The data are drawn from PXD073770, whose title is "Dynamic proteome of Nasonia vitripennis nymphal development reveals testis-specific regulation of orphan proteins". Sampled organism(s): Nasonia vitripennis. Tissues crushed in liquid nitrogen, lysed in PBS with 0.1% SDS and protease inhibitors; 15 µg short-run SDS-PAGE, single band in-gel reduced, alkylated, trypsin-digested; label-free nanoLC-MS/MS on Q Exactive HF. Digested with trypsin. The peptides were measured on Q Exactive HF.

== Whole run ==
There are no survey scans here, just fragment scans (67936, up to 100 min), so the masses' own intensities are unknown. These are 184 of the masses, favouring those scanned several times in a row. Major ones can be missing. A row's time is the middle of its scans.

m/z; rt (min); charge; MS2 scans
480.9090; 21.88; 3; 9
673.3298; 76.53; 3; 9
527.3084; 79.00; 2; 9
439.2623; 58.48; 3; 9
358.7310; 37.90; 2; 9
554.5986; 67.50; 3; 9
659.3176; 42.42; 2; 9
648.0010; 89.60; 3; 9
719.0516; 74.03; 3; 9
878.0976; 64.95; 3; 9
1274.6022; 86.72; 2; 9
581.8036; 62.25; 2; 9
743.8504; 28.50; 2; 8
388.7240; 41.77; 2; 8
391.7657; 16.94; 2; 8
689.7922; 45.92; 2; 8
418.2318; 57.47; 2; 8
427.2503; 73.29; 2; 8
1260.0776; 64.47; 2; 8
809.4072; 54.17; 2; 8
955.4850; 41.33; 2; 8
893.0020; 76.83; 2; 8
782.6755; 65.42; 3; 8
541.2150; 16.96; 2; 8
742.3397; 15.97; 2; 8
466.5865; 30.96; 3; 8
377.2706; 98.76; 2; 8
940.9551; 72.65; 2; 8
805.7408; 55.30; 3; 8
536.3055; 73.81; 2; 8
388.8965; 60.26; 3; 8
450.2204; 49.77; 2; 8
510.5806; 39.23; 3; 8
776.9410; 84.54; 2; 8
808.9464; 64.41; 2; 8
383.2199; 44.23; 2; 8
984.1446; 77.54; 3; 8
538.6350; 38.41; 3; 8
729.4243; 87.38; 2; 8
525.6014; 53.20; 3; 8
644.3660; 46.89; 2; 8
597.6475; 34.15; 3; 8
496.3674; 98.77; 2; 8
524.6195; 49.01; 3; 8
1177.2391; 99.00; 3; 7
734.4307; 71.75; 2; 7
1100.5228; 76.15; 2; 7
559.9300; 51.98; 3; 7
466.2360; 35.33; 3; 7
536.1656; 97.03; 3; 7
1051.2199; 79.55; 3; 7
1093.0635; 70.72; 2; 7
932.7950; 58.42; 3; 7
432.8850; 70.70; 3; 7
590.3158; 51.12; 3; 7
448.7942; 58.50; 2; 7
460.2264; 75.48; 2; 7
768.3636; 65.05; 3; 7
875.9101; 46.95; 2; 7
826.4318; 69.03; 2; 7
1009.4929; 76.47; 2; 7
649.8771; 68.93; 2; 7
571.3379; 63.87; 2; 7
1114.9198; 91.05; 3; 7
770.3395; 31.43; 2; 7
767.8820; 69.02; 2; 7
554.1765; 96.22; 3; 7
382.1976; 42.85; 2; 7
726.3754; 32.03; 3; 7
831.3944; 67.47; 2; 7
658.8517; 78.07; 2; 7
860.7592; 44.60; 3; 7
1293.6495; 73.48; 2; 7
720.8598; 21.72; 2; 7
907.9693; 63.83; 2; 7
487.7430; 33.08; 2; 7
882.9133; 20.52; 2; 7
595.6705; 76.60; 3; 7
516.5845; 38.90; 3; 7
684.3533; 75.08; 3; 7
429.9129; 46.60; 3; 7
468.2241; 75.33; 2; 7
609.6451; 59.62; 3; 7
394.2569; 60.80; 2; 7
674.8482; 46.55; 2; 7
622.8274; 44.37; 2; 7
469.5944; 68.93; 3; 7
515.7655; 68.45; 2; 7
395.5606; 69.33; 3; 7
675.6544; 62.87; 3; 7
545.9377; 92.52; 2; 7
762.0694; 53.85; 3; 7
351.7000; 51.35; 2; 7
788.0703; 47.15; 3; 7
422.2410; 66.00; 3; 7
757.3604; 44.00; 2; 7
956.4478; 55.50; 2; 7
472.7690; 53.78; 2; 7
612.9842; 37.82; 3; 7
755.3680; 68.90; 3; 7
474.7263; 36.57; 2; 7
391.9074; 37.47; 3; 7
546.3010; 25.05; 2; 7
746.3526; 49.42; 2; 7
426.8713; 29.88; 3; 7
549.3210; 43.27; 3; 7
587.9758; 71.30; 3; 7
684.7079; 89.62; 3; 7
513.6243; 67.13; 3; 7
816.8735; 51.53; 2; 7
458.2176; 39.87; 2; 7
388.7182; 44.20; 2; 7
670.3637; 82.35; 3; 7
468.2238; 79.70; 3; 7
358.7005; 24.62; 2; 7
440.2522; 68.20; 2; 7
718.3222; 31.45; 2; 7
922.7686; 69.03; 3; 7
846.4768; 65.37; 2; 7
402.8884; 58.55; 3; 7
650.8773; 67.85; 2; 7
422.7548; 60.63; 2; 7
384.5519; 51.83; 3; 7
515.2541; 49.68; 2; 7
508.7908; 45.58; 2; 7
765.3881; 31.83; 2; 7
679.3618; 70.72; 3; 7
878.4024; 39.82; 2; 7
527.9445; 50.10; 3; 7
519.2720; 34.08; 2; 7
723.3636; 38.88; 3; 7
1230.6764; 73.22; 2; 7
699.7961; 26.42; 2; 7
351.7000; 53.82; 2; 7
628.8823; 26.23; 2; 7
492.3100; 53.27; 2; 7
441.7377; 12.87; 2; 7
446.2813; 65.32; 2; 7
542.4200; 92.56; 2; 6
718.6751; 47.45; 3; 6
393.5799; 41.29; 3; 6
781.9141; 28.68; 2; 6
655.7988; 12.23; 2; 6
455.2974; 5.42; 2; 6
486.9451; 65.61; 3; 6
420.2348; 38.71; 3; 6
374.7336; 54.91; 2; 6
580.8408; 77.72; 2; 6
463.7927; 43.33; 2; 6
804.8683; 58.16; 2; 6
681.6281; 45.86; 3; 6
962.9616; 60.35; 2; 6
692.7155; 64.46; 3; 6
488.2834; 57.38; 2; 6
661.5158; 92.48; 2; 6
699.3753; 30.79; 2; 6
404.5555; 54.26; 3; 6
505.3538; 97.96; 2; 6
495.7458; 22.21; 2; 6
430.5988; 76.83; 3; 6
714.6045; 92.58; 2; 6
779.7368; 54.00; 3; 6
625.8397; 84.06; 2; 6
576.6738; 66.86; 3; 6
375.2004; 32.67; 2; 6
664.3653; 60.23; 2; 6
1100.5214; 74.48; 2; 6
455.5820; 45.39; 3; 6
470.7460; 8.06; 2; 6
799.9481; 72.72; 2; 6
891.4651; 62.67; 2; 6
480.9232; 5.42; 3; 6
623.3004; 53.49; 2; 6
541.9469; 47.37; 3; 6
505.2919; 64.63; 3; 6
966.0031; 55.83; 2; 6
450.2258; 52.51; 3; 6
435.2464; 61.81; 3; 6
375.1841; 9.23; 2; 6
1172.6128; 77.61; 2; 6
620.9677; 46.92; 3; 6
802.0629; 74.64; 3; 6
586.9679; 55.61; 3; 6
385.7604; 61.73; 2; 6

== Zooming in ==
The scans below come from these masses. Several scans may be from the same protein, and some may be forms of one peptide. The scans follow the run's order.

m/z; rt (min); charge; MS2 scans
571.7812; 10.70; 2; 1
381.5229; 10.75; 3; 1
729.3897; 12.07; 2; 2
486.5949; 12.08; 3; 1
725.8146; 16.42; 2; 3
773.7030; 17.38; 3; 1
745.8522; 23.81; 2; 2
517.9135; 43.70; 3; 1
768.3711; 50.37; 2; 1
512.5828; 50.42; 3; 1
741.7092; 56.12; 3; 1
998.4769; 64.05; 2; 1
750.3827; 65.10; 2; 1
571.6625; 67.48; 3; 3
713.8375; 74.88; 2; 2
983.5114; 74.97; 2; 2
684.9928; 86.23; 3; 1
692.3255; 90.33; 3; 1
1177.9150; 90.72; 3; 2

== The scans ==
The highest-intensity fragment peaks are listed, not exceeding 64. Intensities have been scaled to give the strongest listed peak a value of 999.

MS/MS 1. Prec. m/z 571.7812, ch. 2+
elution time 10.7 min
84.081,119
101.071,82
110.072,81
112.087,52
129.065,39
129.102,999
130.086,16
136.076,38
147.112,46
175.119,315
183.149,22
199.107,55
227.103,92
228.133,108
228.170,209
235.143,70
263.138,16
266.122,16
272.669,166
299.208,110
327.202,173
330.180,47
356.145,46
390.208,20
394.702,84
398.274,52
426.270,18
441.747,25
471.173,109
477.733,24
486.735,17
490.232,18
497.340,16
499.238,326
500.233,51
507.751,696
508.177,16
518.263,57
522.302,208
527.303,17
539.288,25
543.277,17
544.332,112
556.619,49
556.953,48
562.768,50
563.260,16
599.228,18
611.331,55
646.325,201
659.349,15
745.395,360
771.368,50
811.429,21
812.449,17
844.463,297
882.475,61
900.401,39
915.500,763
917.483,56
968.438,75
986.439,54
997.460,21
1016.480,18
Leading candidate: GAPEEDNVRR
Chance of being right: 0.98
Other possibilities: none
From: Solute carrier family 12 member 6 (A0A7M7H4X5)
Peak annotations: 101.071 -> a2+ | 112.087 -> Imm-R-NH3 | 129.065 -> b2+ | 175.119 -> y1+ | 330.180 -> y5++ | 356.145 -> int(PEE) | 394.702 -> y6++ | 471.173 -> int(PEED) | 499.238 -> y8-NH3++ | 507.751 -> y8++ | 527.303 -> y4-NH3+ | 543.277 -> y9++ | 544.332 -> y4+ | 562.768 -> prec-H2O++ | 563.260 -> prec-NH3++ | 599.228 -> b6+ | 659.349 -> y5+ | 771.368 -> y6-NH3+ | 900.401 -> y7-NH3+ | 968.438 -> b9+ | 997.460 -> y8-NH3+
Probable second peptide in the scan: VKAVVQQSQR (2+, m/z 571.84): 228.170 -> b2+ | 299.208 -> b3+ | 390.208 -> y3+ | 398.274 -> b4+ | 497.340 -> b5+ | 518.263 -> y4+ | 646.325 -> y5+ | 745.395 -> y6+ | 844.463 -> y7+ | 915.500 -> y8+

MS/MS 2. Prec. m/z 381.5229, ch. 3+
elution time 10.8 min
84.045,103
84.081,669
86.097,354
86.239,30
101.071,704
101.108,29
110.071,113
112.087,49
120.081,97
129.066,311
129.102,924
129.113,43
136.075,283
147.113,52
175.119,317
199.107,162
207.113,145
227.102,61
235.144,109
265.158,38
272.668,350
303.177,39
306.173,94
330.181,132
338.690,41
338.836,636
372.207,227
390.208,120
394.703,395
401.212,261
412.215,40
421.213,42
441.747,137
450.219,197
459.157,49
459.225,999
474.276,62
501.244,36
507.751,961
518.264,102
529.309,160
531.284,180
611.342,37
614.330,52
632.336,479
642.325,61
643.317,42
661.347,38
Same neutral mass as scan 1, in a different charge state and at about the same time. Recurring here: that scan's b2+, y1+, y5++, y6++ and y8++.
Leading candidate: GAPEEDNVRR
Chance of being right: 0.99
Other possibilities: none
From: Solute carrier family 12 member 6 (A0A7M7H4X5)
Peak annotations: 84.045 -> Imm-E-H2O | 101.071 -> a2+ | 112.087 -> Imm-R-NH3 | 129.066 -> b2+ | 129.113 -> Imm-R | 175.119 -> y1+ | 199.107 -> int(PE-CO) | 227.102 -> int(PE) | 272.668 -> y4++ | 330.181 -> y5++ | 338.836 -> y8+++ | 394.703 -> y6++ | 450.219 -> y7-H2O++ | 459.225 -> y7++ | 507.751 -> y8++ | 642.325 -> y5-NH3+

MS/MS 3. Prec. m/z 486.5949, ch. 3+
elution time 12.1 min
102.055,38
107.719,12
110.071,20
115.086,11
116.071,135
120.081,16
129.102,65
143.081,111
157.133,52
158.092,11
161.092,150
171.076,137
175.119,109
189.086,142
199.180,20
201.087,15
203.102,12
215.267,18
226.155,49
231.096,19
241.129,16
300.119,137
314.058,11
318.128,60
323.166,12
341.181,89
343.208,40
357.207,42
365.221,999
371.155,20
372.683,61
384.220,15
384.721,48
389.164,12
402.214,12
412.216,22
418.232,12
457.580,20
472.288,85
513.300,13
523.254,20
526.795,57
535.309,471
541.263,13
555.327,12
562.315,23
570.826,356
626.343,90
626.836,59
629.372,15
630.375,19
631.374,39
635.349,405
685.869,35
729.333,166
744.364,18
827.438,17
Leading candidate: STEAPKDTRPTVR
Chance of being right: 0.99
Other possibilities: none
From: NADH dehydrogenase [ubiquinone] iron-sulfur protein 3, mitochondrial (100121574, A0A7M6UP25)
Peak annotations: 102.055 -> Imm-E | 158.092 -> y1-NH3+ | 161.092 -> a2+ | 171.076 -> b2-H2O+ | 175.119 -> y1+ | 189.086 -> b2+ | 201.087 -> int(EA) | 203.102 -> int(TE-CO) | 226.155 -> int(PK) | 231.096 -> int(TE) | 300.119 -> b3-H2O+ | 318.128 -> b3+ | 341.181 -> int(PKD) | 365.221 -> y6++ | 371.155 -> b4-H2O+ | 389.164 -> b4+ | 412.216 -> int(APKD) | 457.580 -> y12+++ | 472.288 -> y4+ | 526.795 -> y9-NH3++ | 535.309 -> y9++ | 562.315 -> y10-NH3++ | 570.826 -> y10++ | 626.343 -> y11-H2O++ | 626.836 -> y11-NH3++ | 635.349 -> y11++ | 685.869 -> y12++ | 729.333 -> b7+ | 827.438 -> y7-NH3+

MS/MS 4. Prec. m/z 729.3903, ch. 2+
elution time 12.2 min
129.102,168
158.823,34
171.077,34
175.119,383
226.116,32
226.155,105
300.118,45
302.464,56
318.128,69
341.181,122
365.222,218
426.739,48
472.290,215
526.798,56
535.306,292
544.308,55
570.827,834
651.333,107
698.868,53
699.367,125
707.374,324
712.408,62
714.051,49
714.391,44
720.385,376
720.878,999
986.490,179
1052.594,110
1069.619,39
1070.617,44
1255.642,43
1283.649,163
The same neutral mass as scan 3, in a different charge state and at about the same time. The peaks in common include scan 3's b3+, y1+, y4+, y6++, y9++ and y10++.
Leading candidate: STEAPKDTRPTVR
Chance of being right: 0.90
Other possibilities: none
From: NADH dehydrogenase [ubiquinone] iron-sulfur protein 3, mitochondrial (100121574, A0A7M6UP25)
Peak annotations: 171.077 -> b2-H2O+ | 175.119 -> y1+ | 226.155 -> int(PK) | 300.118 -> b3-H2O+ | 318.128 -> b3+ | 341.181 -> int(PKD) | 365.222 -> y6++ | 472.290 -> y4+ | 526.798 -> y9-NH3++ | 535.306 -> y9++ | 570.827 -> y10++ | 712.408 -> y6-NH3+ | 720.385 -> prec-H2O++ | 720.878 -> prec-NH3++ | 986.490 -> b9+ | 1052.594 -> y9-NH3+ | 1069.619 -> y9+ | 1070.617 -> y9+ M+1 | 1283.649 -> b12+

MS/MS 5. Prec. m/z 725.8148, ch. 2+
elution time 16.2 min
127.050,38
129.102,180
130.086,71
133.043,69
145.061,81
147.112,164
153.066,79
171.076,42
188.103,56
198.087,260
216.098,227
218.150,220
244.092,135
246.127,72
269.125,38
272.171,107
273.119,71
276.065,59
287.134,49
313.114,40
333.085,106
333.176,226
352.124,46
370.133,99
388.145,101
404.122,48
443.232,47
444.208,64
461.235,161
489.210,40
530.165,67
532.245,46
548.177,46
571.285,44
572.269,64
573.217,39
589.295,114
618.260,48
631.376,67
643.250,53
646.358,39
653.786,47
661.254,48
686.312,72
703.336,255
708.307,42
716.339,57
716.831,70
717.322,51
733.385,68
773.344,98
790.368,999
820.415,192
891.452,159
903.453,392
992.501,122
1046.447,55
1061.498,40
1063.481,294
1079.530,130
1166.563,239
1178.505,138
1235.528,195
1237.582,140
Leading candidate: GSAGDC(cam)LSNQQDAK
Chance of being right: 0.99
Other possibilities: none
From: Solute carrier family 12 member 6 (A0A7M7H4X5)
Peak annotations: 127.050 -> b2-H2O+ | 129.102 -> y1-H2O+ | 130.086 -> y1-NH3+ | 133.043 -> Imm-C(cam) | 145.061 -> b2+ | 147.112 -> y1+ | 188.103 -> a3+ | 198.087 -> b3-H2O+ | 216.098 -> b3+ | 218.150 -> y2+ | 244.092 -> int(QD) | 273.119 -> b4+ | 276.065 -> int(DC(cam)) | 333.085 -> int(GDC(cam)) | 333.176 -> y3+ | 370.133 -> b5-H2O+ | 388.145 -> b5+ | 404.122 -> int(AGDC(cam)) | 444.208 -> y4-NH3+ | 461.235 -> y4+ | 530.165 -> b6-H2O+ | 532.245 -> y9++ | 548.177 -> b6+ | 571.285 -> y5-H2O+ | 572.269 -> y5-NH3+ | 589.295 -> y5+ | 643.250 -> b7-H2O+ | 653.786 -> y12++ | 661.254 -> b7+ | 686.312 -> y6-NH3+ | 703.336 -> y6+ | 773.344 -> y7-NH3+ | 790.368 -> y7+ | 903.453 -> y8+ | 1046.447 -> y9-NH3+ | 1063.481 -> y9+ | 1178.505 -> y10+ | 1235.528 -> y11+

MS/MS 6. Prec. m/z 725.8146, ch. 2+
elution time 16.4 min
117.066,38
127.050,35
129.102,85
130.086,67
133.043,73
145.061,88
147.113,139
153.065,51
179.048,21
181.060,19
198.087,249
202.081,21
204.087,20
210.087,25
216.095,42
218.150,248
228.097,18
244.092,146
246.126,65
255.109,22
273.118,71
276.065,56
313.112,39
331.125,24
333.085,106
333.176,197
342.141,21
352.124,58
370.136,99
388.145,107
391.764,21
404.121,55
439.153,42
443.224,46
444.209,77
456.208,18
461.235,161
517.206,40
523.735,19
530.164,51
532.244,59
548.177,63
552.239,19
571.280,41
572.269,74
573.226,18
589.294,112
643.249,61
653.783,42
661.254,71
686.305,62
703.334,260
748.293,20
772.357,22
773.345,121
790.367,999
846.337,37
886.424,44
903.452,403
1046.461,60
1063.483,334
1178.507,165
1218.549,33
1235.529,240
The same precursor as scan 5 and at about the same time. Shared peaks include that scan's y6+, y7+, y8+, y9+, y9++, y10+, y11+ and y12++.
Leading candidate: GSAGDC(cam)LSNQQDAK
Chance of being right: 0.99
Other possibilities: none
From: Solute carrier family 12 member 6 (A0A7M7H4X5)
Peak annotations: 117.066 -> a2+ | 127.050 -> b2-H2O+ | 129.102 -> y1-H2O+ | 130.086 -> y1-NH3+ | 133.043 -> Imm-C(cam) | 145.061 -> b2+ | 147.113 -> y1+ | 198.087 -> b3-H2O+ | 202.081 -> int(SN) | 216.095 -> b3+ | 218.150 -> y2+ | 244.092 -> int(QD) | 255.109 -> b4-H2O+ | 273.118 -> b4+ | 276.065 -> int(DC(cam)) | 331.125 -> int(SAGD) | 333.085 -> int(GDC(cam)) | 333.176 -> y3+ | 370.136 -> b5-H2O+ | 388.145 -> b5+ | 404.121 -> int(AGDC(cam)) | 443.224 -> y4-H2O+ | 444.209 -> y4-NH3+ | 461.235 -> y4+ | 523.735 -> y9-NH3++ | 530.164 -> b6-H2O+ | 532.244 -> y9++ | 548.177 -> b6+ | 571.280 -> y5-H2O+ | 572.269 -> y5-NH3+ | 589.294 -> y5+ | 643.249 -> b7-H2O+ | 653.783 -> y12++ | 661.254 -> b7+ | 686.305 -> y6-NH3+ | 703.334 -> y6+ | 748.293 -> b8+ | 772.357 -> y7-H2O+ | 773.345 -> y7-NH3+ | 790.367 -> y7+ | 886.424 -> y8-NH3+ | 903.452 -> y8+ | 1046.461 -> y9-NH3+ | 1063.483 -> y9+ | 1178.507 -> y10+ | 1235.529 -> y11+

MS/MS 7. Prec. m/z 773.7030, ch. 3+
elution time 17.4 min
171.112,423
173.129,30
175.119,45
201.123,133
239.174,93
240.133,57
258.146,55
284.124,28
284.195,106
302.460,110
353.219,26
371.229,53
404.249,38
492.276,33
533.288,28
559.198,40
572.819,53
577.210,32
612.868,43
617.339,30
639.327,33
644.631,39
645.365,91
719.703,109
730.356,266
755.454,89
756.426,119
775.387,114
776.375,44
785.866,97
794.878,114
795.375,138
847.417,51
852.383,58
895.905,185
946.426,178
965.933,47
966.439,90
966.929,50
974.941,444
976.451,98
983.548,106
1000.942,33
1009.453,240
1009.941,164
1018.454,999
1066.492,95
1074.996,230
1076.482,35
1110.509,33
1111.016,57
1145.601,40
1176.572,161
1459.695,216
Leading candidate: VAISGTSDEPADSNKANEEKEK
Chance of being right: 0.99
Other possibilities: none
From: Solute carrier family 12 member 6 (A0A7M7H4X5)
Peak annotations: 171.112 -> b2+ | 173.129 -> int(IS-CO) | 201.123 -> int(IS) | 258.146 -> y2-H2O+ | 284.124 -> int(PAD) | 284.195 -> b3+ | 353.219 -> b4-H2O+ | 371.229 -> b4+ | 404.249 -> y3+ | 533.288 -> y4+ | 730.356 -> y13++ | 776.375 -> y6+ | 785.866 -> y14-H2O++ | 794.878 -> y14++ | 795.375 -> y14++ M+1 | 847.417 -> y7+ | 852.383 -> y15++ | 895.905 -> y16++ | 946.426 -> y17++ | 965.933 -> y18-H2O++ | 966.439 -> y18-NH3++ | 974.941 -> y18++ | 1009.453 -> y19-H2O++ | 1009.941 -> y19-NH3++ | 1018.454 -> y19++ | 1066.492 -> y20-NH3++ | 1074.996 -> y20++ | 1110.509 -> y21++ | 1111.016 -> y21++ M+1 | 1176.572 -> y10+ | 1459.695 -> y13+

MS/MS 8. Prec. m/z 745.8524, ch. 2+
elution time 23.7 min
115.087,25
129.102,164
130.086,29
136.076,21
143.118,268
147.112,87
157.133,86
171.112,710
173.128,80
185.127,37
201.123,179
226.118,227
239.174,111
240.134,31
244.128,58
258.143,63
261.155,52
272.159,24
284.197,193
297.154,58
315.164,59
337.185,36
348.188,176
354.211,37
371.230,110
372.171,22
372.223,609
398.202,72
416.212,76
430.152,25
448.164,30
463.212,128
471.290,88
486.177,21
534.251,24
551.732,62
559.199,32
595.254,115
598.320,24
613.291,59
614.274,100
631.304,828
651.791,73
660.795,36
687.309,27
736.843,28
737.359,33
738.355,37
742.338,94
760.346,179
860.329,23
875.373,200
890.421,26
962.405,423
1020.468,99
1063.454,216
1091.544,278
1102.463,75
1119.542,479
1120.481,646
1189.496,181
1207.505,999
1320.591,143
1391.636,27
Compared with scan 7, the neutral mass is about 828.40 Da lighter. Recurring here: that scan's b2+, b3+ and b4+. Shifted by that mass, divided by the ion's charge: that scan's y13+ to 631.304 (y6+ here), y20++ to 660.795 (y13++ here).
Leading candidate: VAISGTSDEPADSNK
Chance of being right: 0.99
Other possibilities: none
From: Solute carrier family 12 member 6 (A0A7M7H4X5)
Peak annotations: 129.102 -> y1-H2O+ | 130.086 -> y1-NH3+ | 143.118 -> a2+ | 147.112 -> y1+ | 157.133 -> int(AI-CO) | 171.112 -> b2+ | 173.128 -> int(IS-CO) | 185.127 -> int(AI) | 201.123 -> int(IS) | 240.134 -> int(ISG-H2O) | 244.128 -> y2-NH3+ | 258.143 -> int(ISG) | 261.155 -> y2+ | 272.159 -> int(AIS) | 284.197 -> b3+ | 348.188 -> y3+ | 371.230 -> b4+ | 463.212 -> y4+ | 534.251 -> y5+ | 551.732 -> y11-H2O++ | 595.254 -> y12-H2O++ | 598.320 -> b7-H2O+ | 613.291 -> y6-H2O+ | 614.274 -> y6-NH3+ | 631.304 -> y6+ | 651.791 -> y13-H2O++ | 660.795 -> y13++ | 687.309 -> y14-H2O++ | 736.843 -> prec-H2O++ | 742.338 -> y7-H2O+ | 760.346 -> y7+ | 875.373 -> y8+ | 962.405 -> y9+ | 1063.454 -> y10+ | 1102.463 -> y11-H2O+ | 1120.481 -> y11+ | 1189.496 -> y12-H2O+ | 1207.505 -> y12+ | 1320.591 -> y13+ | 1391.636 -> y14+

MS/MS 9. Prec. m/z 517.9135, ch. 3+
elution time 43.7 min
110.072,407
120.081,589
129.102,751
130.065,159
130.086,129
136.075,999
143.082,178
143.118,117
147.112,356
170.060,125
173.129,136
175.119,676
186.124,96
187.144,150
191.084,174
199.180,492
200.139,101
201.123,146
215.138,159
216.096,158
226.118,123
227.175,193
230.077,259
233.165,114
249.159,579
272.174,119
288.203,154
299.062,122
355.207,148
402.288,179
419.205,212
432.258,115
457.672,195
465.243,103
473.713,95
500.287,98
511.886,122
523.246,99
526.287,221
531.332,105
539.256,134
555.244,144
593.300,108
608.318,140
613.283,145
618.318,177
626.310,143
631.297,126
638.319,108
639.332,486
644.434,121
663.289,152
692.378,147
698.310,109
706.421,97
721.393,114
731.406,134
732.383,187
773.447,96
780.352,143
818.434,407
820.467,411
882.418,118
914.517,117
Leading candidate: ILTDYGFEGHPM(ox)R
Chance of being right: 0.99
Other possibilities: none
From: NADH dehydrogenase [ubiquinone] iron-sulfur protein 3, mitochondrial (100121574, A0A7M6UP25)
Peak annotations: 110.072 -> Imm-H | 120.081 -> Imm-F | 136.075 -> Imm-Y | 175.119 -> y1+ | 199.180 -> a2+ | 227.175 -> b2+ | 355.207 -> y3-CH4SO+ | 419.205 -> y3+ | 473.713 -> y8++ | 523.246 -> y9-CH4SO++ | 555.244 -> y9++ | 613.283 -> y5+ | 882.418 -> y8-CH4SO+

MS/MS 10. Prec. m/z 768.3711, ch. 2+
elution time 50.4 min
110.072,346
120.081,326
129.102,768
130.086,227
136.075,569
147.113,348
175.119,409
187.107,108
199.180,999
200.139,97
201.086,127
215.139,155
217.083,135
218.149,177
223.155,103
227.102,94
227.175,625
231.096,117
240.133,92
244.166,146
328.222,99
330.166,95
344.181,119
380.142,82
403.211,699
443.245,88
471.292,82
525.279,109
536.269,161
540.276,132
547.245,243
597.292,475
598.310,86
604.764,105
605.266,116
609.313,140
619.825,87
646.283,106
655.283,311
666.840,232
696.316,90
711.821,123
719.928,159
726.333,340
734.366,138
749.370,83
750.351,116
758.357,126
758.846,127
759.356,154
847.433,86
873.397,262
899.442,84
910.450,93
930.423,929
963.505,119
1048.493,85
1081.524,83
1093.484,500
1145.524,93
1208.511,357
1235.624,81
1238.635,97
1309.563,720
Against scan 9, this peptide measures about 15.99 Da lighter. Shared peaks include scan 9's b2+ and y1+. Moved by the same mass, divided by the ion's charge: that scan's y3+ to 403.211, y5+ to 597.292, y9++ to 547.245.
Leading candidate: ILTDYGFEGHPMR
Chance of being right: 0.99
Other possibilities: none
From: NADH dehydrogenase [ubiquinone] iron-sulfur protein 3, mitochondrial (100121574, A0A7M6UP25)
Peak annotations: 110.072 -> Imm-H | 120.081 -> Imm-F | 136.075 -> Imm-Y | 175.119 -> y1+ | 199.180 -> a2+ | 215.139 -> int(LT) | 217.083 -> int(TD) | 227.175 -> b2+ | 328.222 -> b3+ | 330.166 -> int(LTD) | 380.142 -> int(TDY) | 403.211 -> y3+ | 443.245 -> b4+ | 540.276 -> y4+ | 547.245 -> y9++ | 597.292 -> y5+ | 604.764 -> y10++ | 605.266 -> y10++ M+1 | 646.283 -> y11-H2O++ | 655.283 -> y11++ | 711.821 -> y12++ | 726.333 -> y6+ | 759.356 -> prec-H2O++ | 873.397 -> y7+ | 930.423 -> y8+ | 1093.484 -> y9+ | 1208.511 -> y10+ | 1309.563 -> y11+

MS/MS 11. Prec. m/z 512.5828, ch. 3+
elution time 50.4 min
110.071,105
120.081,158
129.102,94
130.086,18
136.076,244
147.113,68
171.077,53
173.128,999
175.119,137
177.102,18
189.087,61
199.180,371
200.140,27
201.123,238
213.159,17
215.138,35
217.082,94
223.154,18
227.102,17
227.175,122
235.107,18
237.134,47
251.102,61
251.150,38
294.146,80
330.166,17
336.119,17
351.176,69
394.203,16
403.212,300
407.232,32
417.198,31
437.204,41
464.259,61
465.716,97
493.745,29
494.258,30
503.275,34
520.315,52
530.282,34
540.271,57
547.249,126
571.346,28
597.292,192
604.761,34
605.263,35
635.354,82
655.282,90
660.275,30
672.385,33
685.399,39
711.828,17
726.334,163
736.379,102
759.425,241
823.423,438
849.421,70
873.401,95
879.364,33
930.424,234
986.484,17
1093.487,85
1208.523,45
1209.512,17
The same neutral mass as scan 10, in a different charge state and at about the same time. Recurring here: that scan's y7+, y8+, y9+, y9++, y10+, y10++, y11++ and y12++.
Leading candidate: ILTDYGFEGHPMR
Chance of being right: 0.99
Other possibilities: none
From: NADH dehydrogenase [ubiquinone] iron-sulfur protein 3, mitochondrial (100121574, A0A7M6UP25)
Peak annotations: 110.071 -> Imm-H | 120.081 -> Imm-F | 136.076 -> Imm-Y | 175.119 -> y1+ | 189.087 -> int(TD-CO) | 199.180 -> a2+ | 215.138 -> int(LT) | 217.082 -> int(TD) | 227.175 -> b2+ | 330.166 -> int(LTD) | 336.119 -> int(DYG) | 403.212 -> y3+ | 437.204 -> y7++ | 465.716 -> y8++ | 540.271 -> y4+ | 547.249 -> y9++ | 597.292 -> y5+ | 604.761 -> y10++ | 605.263 -> y10++ M+1 | 655.282 -> y11++ | 711.828 -> y12++ | 726.334 -> y6+ | 873.401 -> y7+ | 930.424 -> y8+ | 1093.487 -> y9+ | 1208.523 -> y10+

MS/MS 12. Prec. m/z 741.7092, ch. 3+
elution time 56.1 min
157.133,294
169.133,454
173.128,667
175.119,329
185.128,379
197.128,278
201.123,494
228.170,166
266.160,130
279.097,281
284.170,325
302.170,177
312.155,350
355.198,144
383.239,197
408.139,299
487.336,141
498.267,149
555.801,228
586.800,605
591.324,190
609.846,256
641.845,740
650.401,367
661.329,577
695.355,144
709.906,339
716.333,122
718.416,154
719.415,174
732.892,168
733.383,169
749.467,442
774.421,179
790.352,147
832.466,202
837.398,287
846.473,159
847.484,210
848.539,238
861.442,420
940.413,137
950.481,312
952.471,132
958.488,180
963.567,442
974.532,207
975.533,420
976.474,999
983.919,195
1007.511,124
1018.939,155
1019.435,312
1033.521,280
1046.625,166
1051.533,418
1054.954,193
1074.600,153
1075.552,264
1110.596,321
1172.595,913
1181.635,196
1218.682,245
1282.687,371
Leading candidate: VKTYTDELTPVDSIYDVHK
Chance of being right: 0.99
Other possibilities: none
From: NADH dehydrogenase [ubiquinone] iron-sulfur protein 3, mitochondrial (100121574, A0A7M6UP25)
Peak annotations: 228.170 -> b2+ | 266.160 -> y2-H2O+ | 284.170 -> y2+ | 312.155 -> int(PVD) | 383.239 -> y3+ | 498.267 -> y4+ | 586.800 -> y10++ | 661.329 -> y5+ | 774.421 -> y6+ | 837.398 -> b7+ | 861.442 -> y7+ | 950.481 -> b8+ | 976.474 -> y8+ | 1033.521 -> b9-H2O+ | 1051.533 -> b9+ | 1075.552 -> y9+ | 1172.595 -> y10+

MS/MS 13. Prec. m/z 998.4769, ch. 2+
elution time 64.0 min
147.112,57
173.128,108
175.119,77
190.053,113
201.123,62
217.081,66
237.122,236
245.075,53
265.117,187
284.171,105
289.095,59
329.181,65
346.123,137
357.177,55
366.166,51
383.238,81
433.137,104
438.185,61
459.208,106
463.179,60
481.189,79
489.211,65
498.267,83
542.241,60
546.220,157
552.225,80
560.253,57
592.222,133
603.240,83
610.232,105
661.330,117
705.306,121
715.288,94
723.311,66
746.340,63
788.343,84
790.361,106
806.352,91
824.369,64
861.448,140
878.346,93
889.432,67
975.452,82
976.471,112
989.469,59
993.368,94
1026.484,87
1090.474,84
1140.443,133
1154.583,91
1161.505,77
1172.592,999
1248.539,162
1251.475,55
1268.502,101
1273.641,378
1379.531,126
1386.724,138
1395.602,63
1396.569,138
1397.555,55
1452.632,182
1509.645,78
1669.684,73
Against scan 12, this peptide measures about 227.17 Da lighter. Shared peaks include that scan's y2+, y3+, y4+, y5+, y7+, y8+ and y10+. Shifted by that mass: scan 12's b7+ to 610.232 (b5+ here), b8+ to 723.311 (b6+ here), b9+ to 824.369 (b7+ here).
Leading candidate: TYTDELTPVDSIYDVHK
Chance of being right: 0.99
Other possibilities: none
From: NADH dehydrogenase [ubiquinone] iron-sulfur protein 3, mitochondrial (100121574, A0A7M6UP25)
Peak annotations: 147.112 -> y1+ | 217.081 -> int(TD) | 237.122 -> a2+ | 245.075 -> int(DE) | 265.117 -> b2+ | 284.171 -> y2+ | 346.123 -> int(TDE) | 366.166 -> b3+ | 383.238 -> y3+ | 459.208 -> int(TDEL) | 463.179 -> b4-H2O+ | 481.189 -> b4+ | 498.267 -> y4+ | 592.222 -> b5-H2O+ | 610.232 -> b5+ | 661.330 -> y5+ | 705.306 -> b6-H2O+ | 723.311 -> b6+ | 806.352 -> b7-H2O+ | 824.369 -> b7+ | 861.448 -> y7+ | 976.471 -> y8+ | 989.469 -> prec-H2O++ | 1154.583 -> y10-H2O+ | 1172.592 -> y10+ | 1273.641 -> y11+ | 1386.724 -> y12+
Probable second peptide in the scan: TVQC(cam)IQQFDYYNC(cam)MK (2+, m/z 999.43): 201.123 -> b2+ | 329.181 -> b3+ | 438.185 -> y3+ | 489.211 -> b4+ | 552.225 -> y4+ | 715.288 -> y5+ | 878.346 -> y6+ | 1140.443 -> y8+ | 1268.502 -> y9+ | 1396.569 -> y10+ | 1509.645 -> y11+ | 1669.684 -> y12+

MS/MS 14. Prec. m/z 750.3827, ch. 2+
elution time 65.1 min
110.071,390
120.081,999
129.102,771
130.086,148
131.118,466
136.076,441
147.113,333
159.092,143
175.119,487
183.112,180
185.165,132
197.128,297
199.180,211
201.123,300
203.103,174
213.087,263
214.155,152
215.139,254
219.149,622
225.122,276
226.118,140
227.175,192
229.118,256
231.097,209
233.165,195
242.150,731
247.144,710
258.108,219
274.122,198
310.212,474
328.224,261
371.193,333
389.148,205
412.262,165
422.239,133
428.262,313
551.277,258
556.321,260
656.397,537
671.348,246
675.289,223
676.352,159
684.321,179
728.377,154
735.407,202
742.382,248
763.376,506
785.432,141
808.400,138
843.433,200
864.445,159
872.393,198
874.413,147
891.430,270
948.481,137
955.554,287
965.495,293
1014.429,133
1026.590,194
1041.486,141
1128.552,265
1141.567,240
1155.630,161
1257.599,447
Leading candidate: IQEYTEALEQFK as its M+1 isotope
Chance of being right: 0.99
Other possibilities: none
From: GRIP domain-containing protein (A0A7M7LLF4)
Peak annotations: 120.081 -> Imm-F | 129.102 -> y1-H2O+ | 130.086 -> y1-NH3+ | 136.076 -> Imm-Y | 147.113 -> y1+ | 214.155 -> a2+ | 225.122 -> b2-NH3+ | 242.150 -> b2+ | 371.193 -> b3+ | 422.239 -> y3+ | 551.277 -> y4+ | 684.321 -> y11-H2O++ | 735.407 -> y6+ | 864.445 -> y7+ | 965.495 -> y8+ | 1128.552 -> y9+ | 1257.599 -> y10+

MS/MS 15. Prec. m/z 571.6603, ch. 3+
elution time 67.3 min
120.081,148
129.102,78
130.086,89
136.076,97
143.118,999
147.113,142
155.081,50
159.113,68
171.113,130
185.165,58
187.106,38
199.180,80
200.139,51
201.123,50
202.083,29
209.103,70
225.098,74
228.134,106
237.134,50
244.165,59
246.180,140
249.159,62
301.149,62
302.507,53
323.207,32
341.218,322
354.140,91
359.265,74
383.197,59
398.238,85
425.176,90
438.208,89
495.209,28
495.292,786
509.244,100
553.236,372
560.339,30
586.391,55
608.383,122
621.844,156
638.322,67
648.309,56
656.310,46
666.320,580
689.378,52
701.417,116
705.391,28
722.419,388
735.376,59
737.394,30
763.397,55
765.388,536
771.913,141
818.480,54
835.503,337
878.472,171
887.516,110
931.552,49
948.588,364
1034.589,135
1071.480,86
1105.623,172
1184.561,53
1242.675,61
Leading candidate: SHEAQLVILNLPGPPK
Chance of being right: 0.99
Other possibilities: none
From: Solute carrier family 12 member 6 (A0A7M7H4X5)
Peak annotations: 129.102 -> y1-H2O+ | 130.086 -> y1-NH3+ | 147.113 -> y1+ | 155.081 -> int(PG) | 171.113 -> y3++ | 200.139 -> int(LN-CO) | 225.098 -> b2+ | 228.134 -> int(LN) | 244.165 -> y2+ | 323.207 -> y3-H2O+ | 341.218 -> y3+ | 354.140 -> b3+ | 383.197 -> b7++ | 398.238 -> y4+ | 425.176 -> b4+ | 495.292 -> y5+ | 553.236 -> b5+ | 638.322 -> a6+ | 648.309 -> b6-H2O+ | 666.320 -> b6+ | 705.391 -> y7-NH3+ | 722.419 -> y7+ | 737.394 -> a7+ | 765.388 -> b7+ | 818.480 -> y8-NH3+ | 835.503 -> y8+ | 878.472 -> b8+ | 931.552 -> y9-NH3+ | 948.588 -> y9+

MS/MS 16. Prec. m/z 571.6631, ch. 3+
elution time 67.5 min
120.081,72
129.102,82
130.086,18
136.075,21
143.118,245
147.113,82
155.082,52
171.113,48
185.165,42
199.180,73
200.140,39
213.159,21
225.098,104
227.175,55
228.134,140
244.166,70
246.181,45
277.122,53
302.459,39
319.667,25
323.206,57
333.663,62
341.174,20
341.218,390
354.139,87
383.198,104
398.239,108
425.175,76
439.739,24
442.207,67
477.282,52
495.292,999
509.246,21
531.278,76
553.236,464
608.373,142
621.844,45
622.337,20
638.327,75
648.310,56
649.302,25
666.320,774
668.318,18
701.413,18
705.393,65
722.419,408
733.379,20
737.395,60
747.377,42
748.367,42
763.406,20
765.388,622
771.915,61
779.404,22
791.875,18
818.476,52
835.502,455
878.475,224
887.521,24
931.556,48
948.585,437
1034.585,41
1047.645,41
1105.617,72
The same precursor as scan 15 and at about the same time. Recurring here: scan 15's y2+, y3+, y3++, y4+, y5+, y7+, y8+ and y9+.
Leading candidate: SHEAQLVILNLPGPPK
Chance of being right: 0.99
Other possibilities: none
From: Solute carrier family 12 member 6 (A0A7M7H4X5)
Peak annotations: 129.102 -> y1-H2O+ | 130.086 -> y1-NH3+ | 147.113 -> y1+ | 155.082 -> int(PG) | 171.113 -> y3++ | 185.165 -> int(LV-CO) | 199.180 -> int(IL-CO) | 200.140 -> int(LN-CO) | 213.159 -> int(LV) | 225.098 -> b2+ | 227.175 -> int(IL) | 228.134 -> int(LN) | 244.166 -> y2+ | 277.122 -> b5++ | 323.206 -> y3-H2O+ | 333.663 -> b6++ | 341.218 -> y3+ | 354.139 -> b3+ | 383.198 -> b7++ | 398.239 -> y4+ | 425.175 -> b4+ | 439.739 -> b8++ | 495.292 -> y5+ | 553.236 -> b5+ | 608.373 -> y6+ | 638.327 -> a6+ | 648.310 -> b6-H2O+ | 666.320 -> b6+ | 705.393 -> y7-NH3+ | 722.419 -> y7+ | 737.395 -> a7+ | 747.377 -> b7-H2O+ | 748.367 -> b7-NH3+ | 765.388 -> b7+ | 818.476 -> y8-NH3+ | 835.502 -> y8+ | 878.475 -> b8+ | 931.556 -> y9-NH3+ | 948.585 -> y9+ | 1047.645 -> y10+

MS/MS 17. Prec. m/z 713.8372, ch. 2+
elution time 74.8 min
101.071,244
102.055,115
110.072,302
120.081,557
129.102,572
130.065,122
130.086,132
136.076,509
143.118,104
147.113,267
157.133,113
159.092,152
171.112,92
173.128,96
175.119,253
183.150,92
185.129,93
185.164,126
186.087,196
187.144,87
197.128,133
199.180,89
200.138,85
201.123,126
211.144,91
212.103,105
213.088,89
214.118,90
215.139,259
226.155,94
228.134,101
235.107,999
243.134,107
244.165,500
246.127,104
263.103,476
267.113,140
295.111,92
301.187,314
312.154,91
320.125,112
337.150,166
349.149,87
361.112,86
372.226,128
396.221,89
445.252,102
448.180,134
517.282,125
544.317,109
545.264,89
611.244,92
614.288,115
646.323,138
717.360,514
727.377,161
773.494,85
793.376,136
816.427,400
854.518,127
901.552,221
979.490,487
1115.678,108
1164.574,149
Leading candidate: DFGQYVAEC(cam)LPK
Chance of being right: 0.99
Other possibilities: none
From: NADH dehydrogenase [ubiquinone] iron-sulfur protein 3, mitochondrial (100121574, A0A7M6UP25)
Peak annotations: 101.071 -> Imm-Q | 102.055 -> Imm-E | 120.081 -> Imm-F | 129.102 -> y1-H2O+ | 130.086 -> y1-NH3+ | 136.076 -> Imm-Y | 143.118 -> int(VA-CO) | 147.113 -> y1+ | 171.112 -> int(VA) | 183.150 -> int(LP-CO) | 186.087 -> int(GQ) | 211.144 -> int(LP) | 226.155 -> y2-H2O+ | 235.107 -> a2+ | 244.165 -> y2+ | 263.103 -> b2+ | 320.125 -> b3+ | 349.149 -> int(GQY) | 448.180 -> b4+ | 517.282 -> y4+ | 611.244 -> b5+ | 646.323 -> y5+ | 717.360 -> y6+ | 816.427 -> y7+ | 979.490 -> y8+ | 1164.574 -> y10+

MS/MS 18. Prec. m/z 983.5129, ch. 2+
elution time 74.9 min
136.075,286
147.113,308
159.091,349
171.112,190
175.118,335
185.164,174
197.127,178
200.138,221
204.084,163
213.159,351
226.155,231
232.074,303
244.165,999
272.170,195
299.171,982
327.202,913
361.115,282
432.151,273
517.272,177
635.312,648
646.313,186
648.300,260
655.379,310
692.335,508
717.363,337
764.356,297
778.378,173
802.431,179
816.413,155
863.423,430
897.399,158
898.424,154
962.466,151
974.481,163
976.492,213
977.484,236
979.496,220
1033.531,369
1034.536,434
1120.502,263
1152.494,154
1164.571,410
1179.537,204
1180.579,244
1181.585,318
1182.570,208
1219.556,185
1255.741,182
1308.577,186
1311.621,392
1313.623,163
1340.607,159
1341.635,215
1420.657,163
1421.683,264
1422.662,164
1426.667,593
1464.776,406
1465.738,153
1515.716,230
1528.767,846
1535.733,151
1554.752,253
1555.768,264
Against scan 17, this peptide measures about 539.35 Da heavier. The peaks in common include that scan's y1+, y2+, y4+, y5+, y6+, y7+, y8+ and y10+.
Leading candidate: VAQLKDFGQYVAEC(cam)LPK
Chance of being right: 0.99
Other possibilities: none
From: NADH dehydrogenase [ubiquinone] iron-sulfur protein 3, mitochondrial (100121574, A0A7M6UP25)
Peak annotations: 136.075 -> Imm-Y | 147.113 -> y1+ | 171.112 -> b2+ | 226.155 -> y2-H2O+ | 244.165 -> y2+ | 299.171 -> b3+ | 361.115 -> int(AEC(cam)) | 517.272 -> y4+ | 646.313 -> y5+ | 655.379 -> b6+ | 717.363 -> y6+ | 802.431 -> b7+ | 816.413 -> y7+ | 962.466 -> y8-NH3+ | 979.496 -> y8+ | 1164.571 -> y10+ | 1311.621 -> y11+ | 1426.667 -> y12+ | 1554.752 -> y13+ | 1555.768 -> y13+ M+1

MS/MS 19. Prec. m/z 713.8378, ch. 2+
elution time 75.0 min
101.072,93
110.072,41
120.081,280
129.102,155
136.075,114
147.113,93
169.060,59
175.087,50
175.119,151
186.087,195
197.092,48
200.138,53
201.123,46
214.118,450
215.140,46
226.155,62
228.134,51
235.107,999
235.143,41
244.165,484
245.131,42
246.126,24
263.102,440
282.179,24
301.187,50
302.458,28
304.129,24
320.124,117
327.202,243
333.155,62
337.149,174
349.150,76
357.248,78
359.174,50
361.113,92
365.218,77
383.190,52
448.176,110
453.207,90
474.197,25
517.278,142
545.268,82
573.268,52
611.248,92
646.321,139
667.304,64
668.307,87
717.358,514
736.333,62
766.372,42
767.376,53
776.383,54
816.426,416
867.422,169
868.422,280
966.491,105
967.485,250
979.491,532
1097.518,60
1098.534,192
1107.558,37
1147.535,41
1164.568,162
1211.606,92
The same precursor as scan 17 and at about the same time. The peaks in common include that scan's y1+, y2+, y4+, y5+, y6+, y7+, y8+ and y10+.
Leading candidate: DFGQYVAEC(cam)LPK
Chance of being right: 0.99
Other possibilities: none
From: NADH dehydrogenase [ubiquinone] iron-sulfur protein 3, mitochondrial (100121574, A0A7M6UP25)
Peak annotations: 101.072 -> Imm-Q | 120.081 -> Imm-F | 129.102 -> y1-H2O+ | 136.075 -> Imm-Y | 147.113 -> y1+ | 186.087 -> int(GQ) | 226.155 -> y2-H2O+ | 235.107 -> a2+ | 244.165 -> y2+ | 263.102 -> b2+ | 320.124 -> b3+ | 333.155 -> int(FGQ) | 349.150 -> int(GQY) | 357.248 -> y3+ | 474.197 -> int(AEC(cam)L) | 517.278 -> y4+ | 545.268 -> y9-H2O++ | 611.248 -> b5+ | 646.321 -> y5+ | 717.358 -> y6+ | 816.426 -> y7+ | 979.491 -> y8+ | 1107.558 -> y9+ | 1147.535 -> y10-NH3+ | 1164.568 -> y10+
Probable second peptide in the scan: VNLMVTVVDYDR (2+, m/z 712.37): 175.119 -> y1+ | 214.118 -> b2+ | 327.202 -> b3+ | 453.207 -> y3+ | 667.304 -> y5+ | 766.372 -> y6+ | 867.422 -> y7+ | 966.491 -> y8+

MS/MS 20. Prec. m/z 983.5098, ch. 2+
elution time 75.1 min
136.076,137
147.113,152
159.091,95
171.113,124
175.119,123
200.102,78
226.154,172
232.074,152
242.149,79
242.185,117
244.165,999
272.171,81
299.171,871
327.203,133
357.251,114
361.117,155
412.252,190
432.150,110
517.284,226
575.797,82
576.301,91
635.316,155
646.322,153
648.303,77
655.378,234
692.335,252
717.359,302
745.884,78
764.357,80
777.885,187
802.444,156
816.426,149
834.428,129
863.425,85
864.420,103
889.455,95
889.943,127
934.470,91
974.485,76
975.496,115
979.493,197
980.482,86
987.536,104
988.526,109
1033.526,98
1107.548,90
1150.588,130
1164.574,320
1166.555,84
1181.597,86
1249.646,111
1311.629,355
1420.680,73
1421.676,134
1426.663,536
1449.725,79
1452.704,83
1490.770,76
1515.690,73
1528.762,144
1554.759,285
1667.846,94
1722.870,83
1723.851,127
The same precursor as scan 18 and at about the same time. Recurring here: that scan's y5+, y6+, y7+, y8+, y10+, y11+, y12+ and y13+.
Leading candidate: VAQLKDFGQYVAEC(cam)LPK
Chance of being right: 0.99
Other possibilities: none
From: NADH dehydrogenase [ubiquinone] iron-sulfur protein 3, mitochondrial (100121574, A0A7M6UP25)
Peak annotations: 136.076 -> Imm-Y | 147.113 -> y1+ | 171.113 -> b2+ | 200.102 -> int(AQ) | 226.154 -> y2-H2O+ | 242.149 -> int(QL) | 242.185 -> int(LK) | 244.165 -> y2+ | 299.171 -> b3+ | 357.251 -> y3+ | 361.117 -> int(AEC(cam)) | 412.252 -> b4+ | 517.284 -> y4+ | 575.797 -> b10++ | 576.301 -> b10++ M+1 | 646.322 -> y5+ | 655.378 -> b6+ | 717.359 -> y6+ | 777.885 -> y13++ | 802.444 -> b7+ | 816.426 -> y7+ | 834.428 -> y14++ | 889.455 -> y15-H2O++ | 889.943 -> y15-NH3++ | 979.493 -> y8+ | 987.536 -> b9+ | 1107.548 -> y9+ | 1150.588 -> b10+ | 1164.574 -> y10+ | 1249.646 -> b11+ | 1311.629 -> y11+ | 1426.663 -> y12+ | 1449.725 -> b13+ | 1554.759 -> y13+ | 1667.846 -> y14+

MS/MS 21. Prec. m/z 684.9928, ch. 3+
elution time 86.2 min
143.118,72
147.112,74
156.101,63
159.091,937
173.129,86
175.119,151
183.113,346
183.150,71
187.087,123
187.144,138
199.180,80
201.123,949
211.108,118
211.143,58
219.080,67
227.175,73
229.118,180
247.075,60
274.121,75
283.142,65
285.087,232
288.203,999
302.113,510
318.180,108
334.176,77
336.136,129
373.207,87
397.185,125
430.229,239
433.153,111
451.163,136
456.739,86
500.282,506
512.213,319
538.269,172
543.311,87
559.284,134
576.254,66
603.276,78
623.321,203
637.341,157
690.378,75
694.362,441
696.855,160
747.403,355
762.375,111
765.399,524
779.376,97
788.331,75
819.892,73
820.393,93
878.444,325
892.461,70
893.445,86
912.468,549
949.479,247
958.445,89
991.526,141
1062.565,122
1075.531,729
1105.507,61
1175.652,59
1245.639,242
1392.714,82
Leading candidate: EVWDMFGIYFAGHPDLR
Chance of being right: 0.99
Other possibilities: none
From: NADH dehydrogenase [ubiquinone] iron-sulfur protein 3, mitochondrial (100121574, A0A7M6UP25)
Peak annotations: 159.091 -> Imm-W | 175.119 -> y1+ | 201.123 -> a2+ | 211.108 -> b2-H2O+ | 219.080 -> int(DM-CO) | 229.118 -> b2+ | 247.075 -> int(DM) | 274.121 -> int(WD-CO) | 288.203 -> y2+ | 302.113 -> int(WD) | 318.180 -> int(FGI) | 334.176 -> int(GIY) | 336.136 -> int(MFG) | 397.185 -> b3-H2O+ | 433.153 -> int(WDM) | 451.163 -> int(DMFG) | 456.739 -> y8++ | 500.282 -> y4+ | 512.213 -> b4-H2O+ | 538.269 -> y9++ | 623.321 -> y11++ | 637.341 -> y5+ | 694.362 -> y6+ | 696.855 -> y12++ | 762.375 -> y13++ | 765.399 -> y7+ | 819.892 -> y14++ | 820.393 -> y14++ M+1 | 912.468 -> y8+ | 1075.531 -> y9+ | 1245.639 -> y11+ | 1392.714 -> y12+

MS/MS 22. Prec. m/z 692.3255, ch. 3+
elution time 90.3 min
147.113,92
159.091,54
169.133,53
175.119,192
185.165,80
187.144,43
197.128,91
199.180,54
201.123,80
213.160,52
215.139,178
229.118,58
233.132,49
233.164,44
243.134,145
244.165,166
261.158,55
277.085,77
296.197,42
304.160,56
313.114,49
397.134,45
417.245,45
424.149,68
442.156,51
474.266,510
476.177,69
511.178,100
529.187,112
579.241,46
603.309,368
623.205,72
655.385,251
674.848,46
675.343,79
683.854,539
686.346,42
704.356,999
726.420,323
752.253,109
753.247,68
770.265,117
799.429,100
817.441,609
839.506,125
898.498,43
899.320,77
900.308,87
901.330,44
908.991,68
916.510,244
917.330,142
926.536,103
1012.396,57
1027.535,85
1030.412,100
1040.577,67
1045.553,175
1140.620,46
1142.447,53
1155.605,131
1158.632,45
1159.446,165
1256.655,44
Leading candidate: ESNYM(ox)EFLEVLTEGLER
Chance of being right: 0.99
Other possibilities: none
From: Solute carrier family 12 member 6 (A0A7M7H4X5)
Peak annotations: 175.119 -> y1+ | 185.165 -> int(VL-CO) | 187.144 -> int(LT-CO) | 197.128 -> int(LT-H2O) | 201.123 -> int(EV-CO) | 213.160 -> int(VL) | 215.139 -> int(LT) | 229.118 -> int(EV) | 233.164 -> int(FL-CO) | 243.134 -> int(LE) | 261.158 -> int(FL) | 277.085 -> int(M(ox)E) | 304.160 -> y2+ | 313.114 -> b3-H2O+ | 417.245 -> y3+ | 474.266 -> y4+ | 476.177 -> b4-H2O+ | 603.309 -> y5+ | 623.205 -> b5-H2O+ | 686.346 -> y6-H2O+ | 704.356 -> y6+ | 752.253 -> b6-H2O+ | 753.247 -> b6-NH3+ | 770.265 -> b6+ | 799.429 -> y7-H2O+ | 817.441 -> y7+ | 898.498 -> y8-H2O+ | 899.320 -> b7-H2O+ | 900.308 -> b7-NH3+ | 916.510 -> y8+ | 917.330 -> b7+ | 1012.396 -> b8-H2O+ | 1027.535 -> y9-H2O+ | 1030.412 -> b8+ | 1045.553 -> y9+ | 1140.620 -> y10-H2O+ | 1158.632 -> y10+ | 1159.446 -> b9+

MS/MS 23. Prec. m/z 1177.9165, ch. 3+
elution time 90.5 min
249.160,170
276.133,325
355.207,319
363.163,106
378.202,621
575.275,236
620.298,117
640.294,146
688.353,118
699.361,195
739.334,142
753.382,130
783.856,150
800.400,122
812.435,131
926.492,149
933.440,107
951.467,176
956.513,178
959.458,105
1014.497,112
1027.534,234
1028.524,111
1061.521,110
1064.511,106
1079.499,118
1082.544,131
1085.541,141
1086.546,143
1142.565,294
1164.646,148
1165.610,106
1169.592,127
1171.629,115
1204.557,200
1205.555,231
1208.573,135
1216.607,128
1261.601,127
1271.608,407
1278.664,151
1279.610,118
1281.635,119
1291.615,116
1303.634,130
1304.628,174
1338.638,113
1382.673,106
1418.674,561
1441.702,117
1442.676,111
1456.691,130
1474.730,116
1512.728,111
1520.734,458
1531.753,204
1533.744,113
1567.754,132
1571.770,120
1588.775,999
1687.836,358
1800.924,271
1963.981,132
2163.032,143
Leading candidate: unidentified
Some peaks fit a peptide that may have been co-isolated: FQSSAVM(ox)ALQEASEAYLVGLFEDTNLC(cam)AIHAK (3+, m/z 1177.24): 276.133 -> b2+ | 355.207 -> y3+ | 363.163 -> b3+ | 699.361 -> y6+ | 926.492 -> y8+ | 1027.534 -> y9+ | 1142.565 -> y10+ | 1271.608 -> y11+ | 1418.674 -> y12+ | 1531.753 -> y13+ | 1588.775 -> y14+ | 1687.836 -> y15+ | 1800.924 -> y16+

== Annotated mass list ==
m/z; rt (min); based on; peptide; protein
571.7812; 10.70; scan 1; GAPEEDNVRR; Solute carrier family 12 member 6 (A0A7M7H4X5)
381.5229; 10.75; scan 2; GAPEEDNVRR; Solute carrier family 12 member 6 (A0A7M7H4X5)
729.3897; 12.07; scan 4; STEAPKDTRPTVR; NADH dehydrogenase [ubiquinone] iron-sulfur protein 3, mitochondrial (A0A7M6UP25)
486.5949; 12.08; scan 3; STEAPKDTRPTVR; NADH dehydrogenase [ubiquinone] iron-sulfur protein 3, mitochondrial (A0A7M6UP25)
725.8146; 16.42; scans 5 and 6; GSAGDC(cam)LSNQQDAK; Solute carrier family 12 member 6 (A0A7M7H4X5)
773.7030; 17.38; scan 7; VAISGTSDEPADSNKANEEKEK; Solute carrier family 12 member 6 (A0A7M7H4X5)
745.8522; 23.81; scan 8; VAISGTSDEPADSNK; Solute carrier family 12 member 6 (A0A7M7H4X5)
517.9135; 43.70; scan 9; ILTDYGFEGHPM(ox)R; NADH dehydrogenase [ubiquinone] iron-sulfur protein 3, mitochondrial (A0A7M6UP25)
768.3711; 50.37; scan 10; ILTDYGFEGHPMR; NADH dehydrogenase [ubiquinone] iron-sulfur protein 3, mitochondrial (A0A7M6UP25)
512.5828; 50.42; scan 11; ILTDYGFEGHPMR; NADH dehydrogenase [ubiquinone] iron-sulfur protein 3, mitochondrial (A0A7M6UP25)
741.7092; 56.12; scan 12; VKTYTDELTPVDSIYDVHK; NADH dehydrogenase [ubiquinone] iron-sulfur protein 3, mitochondrial (A0A7M6UP25)
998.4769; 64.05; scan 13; TYTDELTPVDSIYDVHK; NADH dehydrogenase [ubiquinone] iron-sulfur protein 3, mitochondrial (A0A7M6UP25)
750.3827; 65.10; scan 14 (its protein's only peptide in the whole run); IQEYTEALEQFK as its M+1 isotope; GRIP domain-containing protein (A0A7M7LLF4) (rests on one peptide)
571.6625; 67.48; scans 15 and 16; SHEAQLVILNLPGPPK; Solute carrier family 12 member 6 (A0A7M7H4X5)
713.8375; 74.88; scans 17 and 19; DFGQYVAEC(cam)LPK; NADH dehydrogenase [ubiquinone] iron-sulfur protein 3, mitochondrial (A0A7M6UP25)
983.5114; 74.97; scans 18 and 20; VAQLKDFGQYVAEC(cam)LPK; NADH dehydrogenase [ubiquinone] iron-sulfur protein 3, mitochondrial (A0A7M6UP25)
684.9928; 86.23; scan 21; EVWDMFGIYFAGHPDLR; NADH dehydrogenase [ubiquinone] iron-sulfur protein 3, mitochondrial (A0A7M6UP25)
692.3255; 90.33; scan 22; ESNYM(ox)EFLEVLTEGLER; Solute carrier family 12 member 6 (A0A7M7H4X5)
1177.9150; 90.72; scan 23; not assigned; -

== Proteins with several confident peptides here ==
- Scans 1, 2, 5, 6, 7, 8, 15, 16 and 22: 6 peptides of Solute carrier family 12 member 6 (A0A7M7H4X5). These scans cover residues 1016-1037, 1067-1080, 1099-1108, 1123-1138 and 1145-1161 of its 1177 residues.
- Scans 3, 4, 9, 10, 11, 12, 13, 17, 18, 19, 20 and 21: 7 peptides of NADH dehydrogenase [ubiquinone] iron-sulfur protein 3, mitochondrial (100121574, A0A7M6UP25). These scans cover residues 39-51, 58-74, 146-164, 172-188 and 190-202 of its 264 residues.